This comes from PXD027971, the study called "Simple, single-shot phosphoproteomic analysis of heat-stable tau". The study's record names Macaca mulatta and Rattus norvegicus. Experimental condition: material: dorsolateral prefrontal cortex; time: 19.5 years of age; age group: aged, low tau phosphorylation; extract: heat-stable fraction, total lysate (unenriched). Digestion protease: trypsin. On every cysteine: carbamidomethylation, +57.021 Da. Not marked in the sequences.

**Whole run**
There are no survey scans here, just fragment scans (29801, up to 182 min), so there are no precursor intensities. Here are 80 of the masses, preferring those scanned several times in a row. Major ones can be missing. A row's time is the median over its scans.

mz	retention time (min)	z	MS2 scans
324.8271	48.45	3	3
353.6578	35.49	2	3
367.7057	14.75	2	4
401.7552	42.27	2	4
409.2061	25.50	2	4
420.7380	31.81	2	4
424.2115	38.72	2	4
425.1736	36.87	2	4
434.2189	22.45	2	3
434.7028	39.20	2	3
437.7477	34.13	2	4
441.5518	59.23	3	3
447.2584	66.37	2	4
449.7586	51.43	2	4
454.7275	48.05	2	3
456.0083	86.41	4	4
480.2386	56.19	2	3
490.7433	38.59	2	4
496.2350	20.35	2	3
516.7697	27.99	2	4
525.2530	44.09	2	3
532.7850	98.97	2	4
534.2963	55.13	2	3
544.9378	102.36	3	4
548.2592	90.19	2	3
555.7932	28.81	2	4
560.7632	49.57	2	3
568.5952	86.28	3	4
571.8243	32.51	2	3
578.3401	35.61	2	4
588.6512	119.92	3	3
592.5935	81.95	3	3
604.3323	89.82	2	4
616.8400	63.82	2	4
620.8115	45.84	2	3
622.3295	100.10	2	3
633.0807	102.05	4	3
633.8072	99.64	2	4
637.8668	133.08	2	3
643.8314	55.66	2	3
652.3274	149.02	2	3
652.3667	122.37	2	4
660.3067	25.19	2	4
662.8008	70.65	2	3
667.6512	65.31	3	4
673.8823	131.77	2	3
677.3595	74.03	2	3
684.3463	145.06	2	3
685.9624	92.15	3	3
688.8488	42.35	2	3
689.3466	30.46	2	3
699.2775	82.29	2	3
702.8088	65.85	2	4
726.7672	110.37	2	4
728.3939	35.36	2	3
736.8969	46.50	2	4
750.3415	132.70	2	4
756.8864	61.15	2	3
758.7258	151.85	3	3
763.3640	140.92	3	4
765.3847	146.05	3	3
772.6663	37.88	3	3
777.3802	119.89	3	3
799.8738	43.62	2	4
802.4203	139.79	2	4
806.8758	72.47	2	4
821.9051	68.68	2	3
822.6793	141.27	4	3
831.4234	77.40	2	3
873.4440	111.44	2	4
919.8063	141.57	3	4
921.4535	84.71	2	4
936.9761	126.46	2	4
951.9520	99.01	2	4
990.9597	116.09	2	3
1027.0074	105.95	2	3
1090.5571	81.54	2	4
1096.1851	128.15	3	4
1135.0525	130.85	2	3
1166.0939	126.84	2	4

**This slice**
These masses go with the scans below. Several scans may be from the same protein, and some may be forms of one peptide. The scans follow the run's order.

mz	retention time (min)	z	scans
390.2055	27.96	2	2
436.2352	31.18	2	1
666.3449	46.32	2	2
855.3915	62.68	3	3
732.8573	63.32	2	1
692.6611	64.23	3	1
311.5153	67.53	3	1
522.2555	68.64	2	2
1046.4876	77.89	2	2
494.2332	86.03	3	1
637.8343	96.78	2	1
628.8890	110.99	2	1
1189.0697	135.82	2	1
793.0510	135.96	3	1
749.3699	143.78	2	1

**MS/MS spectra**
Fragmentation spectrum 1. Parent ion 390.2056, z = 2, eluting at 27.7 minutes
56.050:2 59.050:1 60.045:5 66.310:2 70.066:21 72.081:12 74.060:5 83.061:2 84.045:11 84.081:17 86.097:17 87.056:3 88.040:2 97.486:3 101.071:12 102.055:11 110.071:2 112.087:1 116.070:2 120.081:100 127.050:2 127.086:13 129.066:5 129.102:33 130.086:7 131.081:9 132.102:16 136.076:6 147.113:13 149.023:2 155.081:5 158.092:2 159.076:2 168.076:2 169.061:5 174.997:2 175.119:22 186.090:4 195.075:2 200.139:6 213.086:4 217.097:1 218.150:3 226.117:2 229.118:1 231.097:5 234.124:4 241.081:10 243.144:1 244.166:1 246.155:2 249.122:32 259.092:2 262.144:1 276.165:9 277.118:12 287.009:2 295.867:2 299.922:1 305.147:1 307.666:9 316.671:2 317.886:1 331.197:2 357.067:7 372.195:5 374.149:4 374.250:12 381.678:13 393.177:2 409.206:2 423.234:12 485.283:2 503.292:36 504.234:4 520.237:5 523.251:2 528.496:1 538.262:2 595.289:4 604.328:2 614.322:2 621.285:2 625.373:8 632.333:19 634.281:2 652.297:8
Interpretation: not identified

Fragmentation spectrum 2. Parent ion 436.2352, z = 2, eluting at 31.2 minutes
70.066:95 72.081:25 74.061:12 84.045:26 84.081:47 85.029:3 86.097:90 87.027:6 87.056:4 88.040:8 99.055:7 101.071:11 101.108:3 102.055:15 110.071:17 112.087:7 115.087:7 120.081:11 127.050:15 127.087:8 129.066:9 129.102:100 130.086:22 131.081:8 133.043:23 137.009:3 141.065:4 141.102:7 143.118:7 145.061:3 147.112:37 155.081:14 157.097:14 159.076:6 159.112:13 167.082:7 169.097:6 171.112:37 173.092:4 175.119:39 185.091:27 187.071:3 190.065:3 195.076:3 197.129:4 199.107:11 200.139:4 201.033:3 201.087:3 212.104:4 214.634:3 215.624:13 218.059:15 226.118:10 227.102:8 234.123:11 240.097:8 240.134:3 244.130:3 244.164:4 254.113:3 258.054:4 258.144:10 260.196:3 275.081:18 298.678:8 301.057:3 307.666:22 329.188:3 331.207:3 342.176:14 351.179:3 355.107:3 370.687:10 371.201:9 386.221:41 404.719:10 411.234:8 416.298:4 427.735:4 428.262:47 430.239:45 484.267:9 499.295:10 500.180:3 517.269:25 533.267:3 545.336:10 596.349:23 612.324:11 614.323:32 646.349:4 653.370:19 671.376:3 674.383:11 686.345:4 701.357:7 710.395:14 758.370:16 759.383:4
Interpretation: LGSPSPASR - 99%
Source protein: FHA domain-containing protein (EGK_18602, G7MWJ0)
Peak annotations: {"immonium P": 70.066, "immonium L/I": 86.097, "immonium R-NH3": 112.087, "a2": 143.118, "b2": 171.112, "y1": 175.119, "y4++": 215.624, "b3-H2O": 240.134, "b3": 258.144, "y6++": 307.666, "y7-H2O++": 342.176, "y7++": 351.179, "y8-H2O++": 370.687, "y4": 430.239, "y5": 517.269, "y6": 614.323, "y7": 701.357, "y8": 758.370}
Probably co-isolated: CGGPAPGVR [z=2] - b2 218.059, b3 275.081, y3 331.207, y4 428.262, y5 499.295, y6 596.349, y7 653.370, y8 710.395

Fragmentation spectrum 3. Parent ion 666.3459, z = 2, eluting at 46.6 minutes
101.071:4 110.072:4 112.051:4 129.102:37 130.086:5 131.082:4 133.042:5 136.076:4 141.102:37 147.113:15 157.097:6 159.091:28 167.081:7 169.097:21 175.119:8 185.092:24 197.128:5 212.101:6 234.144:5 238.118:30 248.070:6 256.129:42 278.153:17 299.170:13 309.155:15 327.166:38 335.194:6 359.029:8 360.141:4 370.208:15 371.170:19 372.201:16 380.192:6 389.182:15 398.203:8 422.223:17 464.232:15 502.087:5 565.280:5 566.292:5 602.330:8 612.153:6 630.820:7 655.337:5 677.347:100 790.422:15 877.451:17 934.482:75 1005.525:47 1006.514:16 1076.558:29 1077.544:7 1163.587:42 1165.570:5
Interpretation: APSAAGSLPSASTSK - 99%
Source protein: Charged multivesicular body protein 2B (CHMP2B, A0A1D5QKG9)
Peak annotations: {"y1-H2O": 129.102, "y1-NH3": 130.086, "a2": 141.102, "y1": 147.113, "internal-PS-CO": 157.097, "internal-PS-H2O": 167.081, "b2": 169.097, "internal-PS": 185.092, "y2": 234.144, "b3-H2O": 238.118, "b3": 256.129, "a4": 299.170, "b4-H2O": 309.155, "b4": 327.166, "y3": 335.194, "a5": 370.208, "b5-H2O": 380.192, "b5": 398.203, "y4": 422.223, "y14++": 630.820, "b8": 655.337, "y7": 677.347, "y8": 790.422, "y9": 877.451, "y10": 934.482, "y11": 1005.525, "y12": 1076.558, "y13": 1163.587}

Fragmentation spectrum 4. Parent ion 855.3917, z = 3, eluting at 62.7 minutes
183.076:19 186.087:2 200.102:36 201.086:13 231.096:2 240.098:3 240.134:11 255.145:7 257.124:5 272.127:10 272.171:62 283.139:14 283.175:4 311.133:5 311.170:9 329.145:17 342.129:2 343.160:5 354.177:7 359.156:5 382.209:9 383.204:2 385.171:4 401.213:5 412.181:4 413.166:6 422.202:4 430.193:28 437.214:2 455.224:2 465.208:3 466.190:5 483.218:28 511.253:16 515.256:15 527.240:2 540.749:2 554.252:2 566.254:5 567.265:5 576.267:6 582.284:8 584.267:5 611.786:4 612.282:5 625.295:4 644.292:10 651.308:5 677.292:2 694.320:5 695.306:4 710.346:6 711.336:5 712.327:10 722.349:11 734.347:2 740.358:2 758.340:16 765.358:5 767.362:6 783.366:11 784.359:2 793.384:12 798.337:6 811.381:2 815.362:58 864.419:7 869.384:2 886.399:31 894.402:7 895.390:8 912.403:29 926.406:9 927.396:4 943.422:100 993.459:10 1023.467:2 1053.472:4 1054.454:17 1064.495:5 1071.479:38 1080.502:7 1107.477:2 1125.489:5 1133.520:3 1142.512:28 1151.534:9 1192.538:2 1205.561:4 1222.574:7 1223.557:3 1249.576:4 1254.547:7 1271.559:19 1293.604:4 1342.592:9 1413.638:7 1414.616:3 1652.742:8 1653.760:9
Interpretation: AQETPGQAEPAAAAEAQGAGNENEPR - 99%
Source protein: Na(+)/H(+) exchange regulatory cofactor NHE-RF1 (NHERF1, F6TPX1)
Peak annotations: {"b2-NH3": 183.076, "internal-GQ": 186.087, "b2": 200.102, "internal-AE": 201.086, "internal-ET": 231.096, "internal-PAA": 240.134, "y2-NH3": 255.145, "internal-GQA": 257.124, "y2": 272.171, "internal-PGQ": 283.139, "b3-H2O": 311.133, "internal-PAAA": 311.170, "b3": 329.145, "internal-AAAE": 343.160, "internal-PGQA": 354.177, "internal-QET": 359.156, "internal-PAAAA": 382.209, "y3-H2O": 383.204, "internal-ETPG": 385.171, "y3": 401.213, "b4-H2O": 412.181, "b4-NH3": 413.166, "b4": 430.193, "internal-PGQAE": 483.218, "internal-PAAAAE": 511.253, "y4": 515.256, "b5": 527.240, "b6-H2O": 566.254, "b6": 584.267, "y5": 644.292, "b7-H2O": 694.320, "b7": 712.327, "y6": 758.340, "b8-H2O": 765.358, "b8": 783.366, "y7-NH3": 798.337, "y7": 815.362, "y8": 886.399, "b9-H2O": 894.402, "b9": 912.403, "y9": 943.422, "y10-H2O": 1053.472, "y10-NH3": 1054.454, "y10": 1071.479, "b11": 1080.502, "y11-NH3": 1125.489, "b12-H2O": 1133.520, "y11": 1142.512, "b12": 1151.534, "b13": 1222.574, "y12": 1271.559, "b14": 1293.604, "y13": 1342.592, "y14": 1413.638}

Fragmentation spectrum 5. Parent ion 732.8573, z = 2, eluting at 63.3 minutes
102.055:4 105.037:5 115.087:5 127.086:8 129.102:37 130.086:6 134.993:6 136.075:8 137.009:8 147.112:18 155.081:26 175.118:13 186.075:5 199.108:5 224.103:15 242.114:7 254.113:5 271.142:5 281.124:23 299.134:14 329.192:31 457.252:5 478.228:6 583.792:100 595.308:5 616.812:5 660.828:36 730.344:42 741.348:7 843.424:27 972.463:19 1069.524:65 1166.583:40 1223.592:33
Interpretation: SGPGPPELGSEQPGR - 99%
Source protein: FHA domain-containing protein (EGK_18602, G7MWJ0)
Peak annotations: {"immonium E": 102.055, "internal-GP-CO": 127.086, "internal-GP": 155.081, "y1": 175.118, "b3-H2O": 224.103, "b3": 242.114, "b4-H2O": 281.124, "b4": 299.134, "y3": 329.192, "y4": 457.252, "y9-NH3++": 478.228, "y11++": 583.792, "y13++": 660.828, "y7": 730.344, "y8": 843.424, "y9": 972.463, "y10": 1069.524, "y11": 1166.583, "y12": 1223.592}

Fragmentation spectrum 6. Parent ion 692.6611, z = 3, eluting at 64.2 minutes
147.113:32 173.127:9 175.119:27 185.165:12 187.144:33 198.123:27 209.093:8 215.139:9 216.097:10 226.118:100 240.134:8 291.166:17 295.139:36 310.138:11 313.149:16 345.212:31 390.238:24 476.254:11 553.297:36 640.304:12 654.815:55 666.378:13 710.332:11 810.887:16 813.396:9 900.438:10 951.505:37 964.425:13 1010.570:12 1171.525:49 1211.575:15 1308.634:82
Interpretation: ETPQPSQPPDVSAHEMPTK - 99%
Source protein: FHA domain-containing protein (EGK_18602, G7MWJ0)
Peak annotations: {"y1": 147.113, "internal-QPS-H2O": 295.139, "b3-H2O": 310.138, "internal-QPS": 313.149, "y3": 345.212, "y4": 476.254, "b6": 640.304, "y12++": 654.815, "y13-NH3++": 710.332, "y15++": 810.887, "y7": 813.396, "y8": 900.438, "y11": 1211.575, "y12": 1308.634}

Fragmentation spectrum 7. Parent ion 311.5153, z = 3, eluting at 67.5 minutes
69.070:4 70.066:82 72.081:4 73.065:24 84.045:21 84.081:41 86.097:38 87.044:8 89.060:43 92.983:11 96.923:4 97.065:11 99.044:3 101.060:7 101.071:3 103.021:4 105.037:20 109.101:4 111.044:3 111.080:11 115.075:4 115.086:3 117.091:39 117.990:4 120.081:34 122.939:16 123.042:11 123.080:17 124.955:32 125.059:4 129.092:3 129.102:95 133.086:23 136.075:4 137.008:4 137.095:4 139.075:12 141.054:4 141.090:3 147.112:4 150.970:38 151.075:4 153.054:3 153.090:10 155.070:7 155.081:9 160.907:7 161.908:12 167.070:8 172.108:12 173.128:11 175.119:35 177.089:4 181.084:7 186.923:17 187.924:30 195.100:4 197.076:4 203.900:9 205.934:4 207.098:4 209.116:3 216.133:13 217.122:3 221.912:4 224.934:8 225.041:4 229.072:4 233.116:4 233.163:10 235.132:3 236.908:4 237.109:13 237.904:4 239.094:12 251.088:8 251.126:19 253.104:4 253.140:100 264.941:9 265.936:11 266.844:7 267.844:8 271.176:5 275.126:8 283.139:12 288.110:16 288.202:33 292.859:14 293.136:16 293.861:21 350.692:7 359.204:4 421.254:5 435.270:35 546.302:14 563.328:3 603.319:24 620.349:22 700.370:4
Interpretation: SKPGQFIR - 99%
Source protein: Na(+)/H(+) exchange regulatory cofactor NHE-RF1 (NHERF1, F6TPX1)
Peak annotations: {"immonium P": 70.066, "immonium Q-NH3": 84.045, "immonium K-NH3": 84.081, "immonium L/I": 86.097, "immonium Q": 101.071, "immonium F": 120.081, "y1": 175.119, "b2": 216.133, "y2-NH3": 271.176, "internal-PGQ": 283.139, "y2": 288.202, "y6-NH3++": 350.692, "y6++": 359.204, "y3": 435.270, "y4-NH3": 546.302, "y4": 563.328, "y5-NH3": 603.319, "y5": 620.349, "y6-NH3": 700.370}

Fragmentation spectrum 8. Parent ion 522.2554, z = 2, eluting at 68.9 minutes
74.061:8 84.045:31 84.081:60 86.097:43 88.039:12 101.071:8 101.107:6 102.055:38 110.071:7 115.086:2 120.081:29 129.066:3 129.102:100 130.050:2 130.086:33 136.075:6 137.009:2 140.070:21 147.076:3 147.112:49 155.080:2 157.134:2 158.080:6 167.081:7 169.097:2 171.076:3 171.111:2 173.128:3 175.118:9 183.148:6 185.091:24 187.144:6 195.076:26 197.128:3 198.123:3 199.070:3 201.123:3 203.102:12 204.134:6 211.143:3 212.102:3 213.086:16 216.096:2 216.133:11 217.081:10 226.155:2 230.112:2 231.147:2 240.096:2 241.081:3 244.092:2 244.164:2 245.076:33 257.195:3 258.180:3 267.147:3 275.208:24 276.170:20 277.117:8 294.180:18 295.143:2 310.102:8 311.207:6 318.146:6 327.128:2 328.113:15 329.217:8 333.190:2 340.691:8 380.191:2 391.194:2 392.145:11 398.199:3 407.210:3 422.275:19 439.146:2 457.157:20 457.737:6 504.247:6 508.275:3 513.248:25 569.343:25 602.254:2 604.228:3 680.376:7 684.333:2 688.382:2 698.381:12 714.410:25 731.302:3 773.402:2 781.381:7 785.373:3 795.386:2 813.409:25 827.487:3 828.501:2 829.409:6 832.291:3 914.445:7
Interpretation: ETDEFFKK - 99%
Source protein: Na(+)/H(+) exchange regulatory cofactor NHE-RF1 (NHERF1, F6TPX1)
Peak annotations: {"immonium T": 74.061, "immonium E-H2O": 84.045, "immonium K-NH3": 84.081, "immonium D": 88.039, "immonium K": 101.107, "a1": 102.055, "immonium F": 120.081, "y1-H2O": 129.102, "y1-NH3": 130.086, "y1": 147.112, "a2": 203.102, "b2-H2O": 213.086, "y2-H2O": 257.195, "y2-NH3": 258.180, "y2": 275.208, "b3-H2O": 328.113, "y5-H2O++": 340.691, "internal-DEF": 392.145, "y6-H2O++": 398.199, "y6++": 407.210, "y3": 422.275, "b4-H2O": 457.157, "y7++": 457.737, "parent-H2O++": 513.248, "y4": 569.343, "b5-H2O": 604.228, "y5-H2O": 680.376, "y5": 698.381, "y6": 813.409, "y7": 914.445}

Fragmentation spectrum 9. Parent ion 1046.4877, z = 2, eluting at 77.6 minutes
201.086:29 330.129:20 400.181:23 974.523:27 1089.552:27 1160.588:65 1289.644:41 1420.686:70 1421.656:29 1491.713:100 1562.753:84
Interpretation: AEEAAEAELMEAWASTARR - 60%; other - 40%
Source protein: PNMA family member 8A (Pnma8a, A0ABK0LV36, Rattus norvegicus), if the peptide is right
Peak annotations: {"b2": 201.086, "b3": 330.129, "y12": 1420.686, "y13": 1491.713}

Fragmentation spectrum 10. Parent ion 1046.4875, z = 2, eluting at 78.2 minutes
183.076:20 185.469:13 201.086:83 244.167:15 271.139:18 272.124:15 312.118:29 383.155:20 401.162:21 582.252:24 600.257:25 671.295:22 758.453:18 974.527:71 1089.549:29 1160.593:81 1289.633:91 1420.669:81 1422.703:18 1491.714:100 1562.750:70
Interpretation: AEEAAEAELMEAWASTARR - 60%; other - 40%
Source protein: PNMA family member 8A (Pnma8a, A0ABK0LV36, Rattus norvegicus), if the peptide is right
Peak annotations: {"b2-H2O": 183.076, "b2": 201.086, "internal-EAA": 272.124, "b3-H2O": 312.118, "b4-H2O": 383.155, "b4": 401.162, "y13": 1491.714}

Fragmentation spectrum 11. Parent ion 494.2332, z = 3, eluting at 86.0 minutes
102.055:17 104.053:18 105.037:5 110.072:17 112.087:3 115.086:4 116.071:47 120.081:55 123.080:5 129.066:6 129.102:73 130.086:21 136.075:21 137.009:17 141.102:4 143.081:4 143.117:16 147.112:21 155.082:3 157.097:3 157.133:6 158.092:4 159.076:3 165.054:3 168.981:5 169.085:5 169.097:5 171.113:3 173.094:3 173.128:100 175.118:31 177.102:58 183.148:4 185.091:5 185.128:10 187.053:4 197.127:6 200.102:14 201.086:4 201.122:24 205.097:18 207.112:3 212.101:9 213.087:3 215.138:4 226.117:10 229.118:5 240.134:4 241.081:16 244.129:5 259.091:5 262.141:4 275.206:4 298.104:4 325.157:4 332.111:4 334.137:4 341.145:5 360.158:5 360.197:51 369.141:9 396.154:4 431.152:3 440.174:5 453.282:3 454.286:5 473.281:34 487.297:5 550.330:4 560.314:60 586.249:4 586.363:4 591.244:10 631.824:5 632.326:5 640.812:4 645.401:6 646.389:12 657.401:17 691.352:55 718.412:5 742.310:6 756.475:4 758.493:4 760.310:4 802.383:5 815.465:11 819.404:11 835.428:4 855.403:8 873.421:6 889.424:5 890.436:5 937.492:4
Interpretation: GFEEGAAQMSLGQR - 99%
Source protein: Peptidyl-prolyl cis-trans isomerase FKBP1B (Fkbp1b, P97534, Rattus norvegicus)
Peak annotations: {"immonium E": 102.055, "immonium M": 104.053, "immonium R-NH3": 112.087, "immonium F": 120.081, "y1-NH3": 158.092, "y1": 175.118, "a2": 177.102, "internal-GAA": 200.102, "b2": 205.097, "b3": 334.137, "y3": 360.197, "y4": 473.281, "y5": 560.314, "b6": 591.244, "y6": 691.352, "y7-NH3": 802.383, "y7": 819.404, "y8-NH3": 873.421, "y8": 890.436}

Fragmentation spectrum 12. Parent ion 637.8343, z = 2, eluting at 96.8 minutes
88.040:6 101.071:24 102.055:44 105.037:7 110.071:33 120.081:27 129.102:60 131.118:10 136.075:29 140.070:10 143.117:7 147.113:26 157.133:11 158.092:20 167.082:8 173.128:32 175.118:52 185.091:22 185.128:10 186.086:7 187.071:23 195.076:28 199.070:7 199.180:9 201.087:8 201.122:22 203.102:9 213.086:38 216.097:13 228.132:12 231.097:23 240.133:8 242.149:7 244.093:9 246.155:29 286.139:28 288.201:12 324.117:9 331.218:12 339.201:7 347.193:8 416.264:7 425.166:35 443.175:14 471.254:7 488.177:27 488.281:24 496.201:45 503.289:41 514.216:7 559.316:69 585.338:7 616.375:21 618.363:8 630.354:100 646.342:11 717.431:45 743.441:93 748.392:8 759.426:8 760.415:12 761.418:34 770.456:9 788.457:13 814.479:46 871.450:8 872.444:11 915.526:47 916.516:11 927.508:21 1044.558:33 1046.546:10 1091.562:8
Interpretation: ETETALAALEAR - 99%
Source protein: FHA domain-containing protein (EGK_18602, G7MWJ0)
Peak annotations: {"a1": 102.055, "internal-AL-CO": 157.133, "y1-NH3": 158.092, "y1": 175.118, "internal-AL": 185.128, "internal-EA": 201.087, "a2": 203.102, "b2-H2O": 213.086, "b2": 231.097, "y2": 246.155, "b4-H2O": 443.175, "y4-NH3": 471.254, "y4": 488.281, "b5-H2O": 514.216, "y5": 559.316, "y6": 630.354, "y7": 743.441, "y8": 814.479, "y9": 915.526, "y10": 1044.558}

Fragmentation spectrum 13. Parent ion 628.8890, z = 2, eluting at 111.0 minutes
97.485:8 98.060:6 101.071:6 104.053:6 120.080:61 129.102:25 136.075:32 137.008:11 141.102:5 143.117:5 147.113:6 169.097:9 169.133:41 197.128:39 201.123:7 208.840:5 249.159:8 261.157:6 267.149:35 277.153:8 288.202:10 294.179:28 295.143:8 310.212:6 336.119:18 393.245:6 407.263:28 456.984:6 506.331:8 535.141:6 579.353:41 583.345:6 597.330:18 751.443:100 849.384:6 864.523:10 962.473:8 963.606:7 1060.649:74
Interpretation: VPPVLPAPLTPR - 99%
Source protein: FHA domain-containing protein (EGK_18602, G7MWJ0)
Peak annotations: {"internal-PA-CO": 141.102, "internal-PA": 169.097, "a2": 169.133, "b2": 197.128, "b3": 294.179, "internal-PVL": 310.212, "b4": 393.245, "internal-PPVL": 407.263, "b5": 506.331, "y11++": 579.353, "y5": 583.345, "y7": 751.443, "y8": 864.523, "y9": 963.606, "y10": 1060.649}

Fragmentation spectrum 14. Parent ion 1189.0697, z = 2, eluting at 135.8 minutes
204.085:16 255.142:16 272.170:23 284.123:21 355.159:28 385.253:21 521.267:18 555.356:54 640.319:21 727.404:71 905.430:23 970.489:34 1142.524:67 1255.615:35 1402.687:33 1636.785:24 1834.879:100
Interpretation: APGESTPTSFFIGDQDGDAVLPR - 99%
Source protein: FHA domain-containing protein (EGK_18602, G7MWJ0)
Peak annotations: {"y2-NH3": 255.142, "y2": 272.170, "internal-PGE": 284.123, "b4": 355.159, "y3": 385.253, "y5": 555.356, "y7": 727.404, "y9": 970.489, "y11": 1142.524, "y12": 1255.615, "y13": 1402.687, "y15": 1636.785, "y17": 1834.879}

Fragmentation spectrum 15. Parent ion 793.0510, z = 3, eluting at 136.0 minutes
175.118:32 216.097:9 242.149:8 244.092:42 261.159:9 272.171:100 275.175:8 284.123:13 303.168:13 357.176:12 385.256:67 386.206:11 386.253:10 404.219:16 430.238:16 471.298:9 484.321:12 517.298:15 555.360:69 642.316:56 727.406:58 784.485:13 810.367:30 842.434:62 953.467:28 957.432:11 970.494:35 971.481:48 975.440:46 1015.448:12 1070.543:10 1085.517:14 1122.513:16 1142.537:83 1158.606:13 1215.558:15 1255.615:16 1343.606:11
Same neutral mass as scan 14, in a different charge state and at about the same time. Shared peaks include that scan's y2, y3, y5, y7, y9, y11 and y12.
Interpretation: APGESTPTSFFIGDQDGDAVLPR - 99%
Source protein: FHA domain-containing protein (EGK_18602, G7MWJ0)
Peak annotations: {"y1": 175.118, "internal-DQ-CO": 216.097, "internal-DQ": 244.092, "internal-FI": 261.159, "y2": 272.171, "internal-PGE": 284.123, "y3": 385.256, "y4": 484.321, "y5": 555.360, "y7": 727.406, "b9-H2O": 810.367, "y8": 842.434, "y9-NH3": 953.467, "b10-H2O": 957.432, "y9": 970.494, "b10": 975.440, "y10": 1085.517, "b11": 1122.513, "y11": 1142.537, "y12": 1255.615}

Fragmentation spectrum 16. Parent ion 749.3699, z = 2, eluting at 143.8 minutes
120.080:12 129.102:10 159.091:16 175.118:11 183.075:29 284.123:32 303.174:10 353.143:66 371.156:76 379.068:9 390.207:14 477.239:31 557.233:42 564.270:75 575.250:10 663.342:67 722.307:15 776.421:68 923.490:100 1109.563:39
Interpretation: (+42.01)-SATSWFLVSSSGAR - 99%
Source protein: FHA domain-containing protein (EGK_18602, G7MWJ0)
Peak annotations: {"immonium F": 120.080, "immonium W": 159.091, "y1": 175.118, "b2-H2O": 183.075, "b3-H2O": 284.123, "y3": 303.174, "b4-H2O": 371.156, "y4": 390.207, "y5": 477.239, "b5-H2O": 557.233, "y6": 564.270, "b5": 575.250, "y7": 663.342, "b6": 722.307, "y8": 776.421, "y9": 923.490, "y10": 1109.563}

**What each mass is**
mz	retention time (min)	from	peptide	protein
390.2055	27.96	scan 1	unknown	-
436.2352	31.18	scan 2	LGSPSPASR	FHA domain-containing protein (G7MWJ0)
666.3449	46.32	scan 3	APSAAGSLPSASTSK	CHMP2B
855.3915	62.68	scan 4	AQETPGQAEPAAAAEAQGAGNENEPR	NHERF1
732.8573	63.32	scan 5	SGPGPPELGSEQPGR	FHA domain-containing protein (G7MWJ0)
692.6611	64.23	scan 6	ETPQPSQPPDVSAHEMPTK	FHA domain-containing protein (G7MWJ0)
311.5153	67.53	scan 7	SKPGQFIR	NHERF1
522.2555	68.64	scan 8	ETDEFFKK	NHERF1
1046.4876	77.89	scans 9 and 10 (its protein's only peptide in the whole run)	AEEAAEAELMEAWASTARR (uncertain)	Pnma8a, if the peptide is right (rests on one peptide)
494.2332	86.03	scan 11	GFEEGAAQMSLGQR	Fkbp1b
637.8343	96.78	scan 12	ETETALAALEAR	FHA domain-containing protein (G7MWJ0)
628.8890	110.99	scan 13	VPPVLPAPLTPR	FHA domain-containing protein (G7MWJ0)
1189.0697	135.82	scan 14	APGESTPTSFFIGDQDGDAVLPR	FHA domain-containing protein (G7MWJ0)
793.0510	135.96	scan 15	APGESTPTSFFIGDQDGDAVLPR	FHA domain-containing protein (G7MWJ0)
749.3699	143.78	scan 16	(+42.01)-SATSWFLVSSSGAR	FHA domain-containing protein (G7MWJ0)

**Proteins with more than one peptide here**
- Scans 2, 5, 6, 12, 13, 14, 15 and 16: 7 peptides of FHA domain-containing protein (EGK_18602, G7MWJ0). These scans cover residues 2-15, 233-251, 477-485, 523-534, 722-736, 789-811 and 917-928 of its 1590 residues.
- Scans 4, 7 and 8: 3 peptides of Na(+)/H(+) exchange regulatory cofactor NHE-RF1 (NHERF1, F6TPX1). These scans cover residues 113-138, 173-180 and 263-270 of its 387 residues.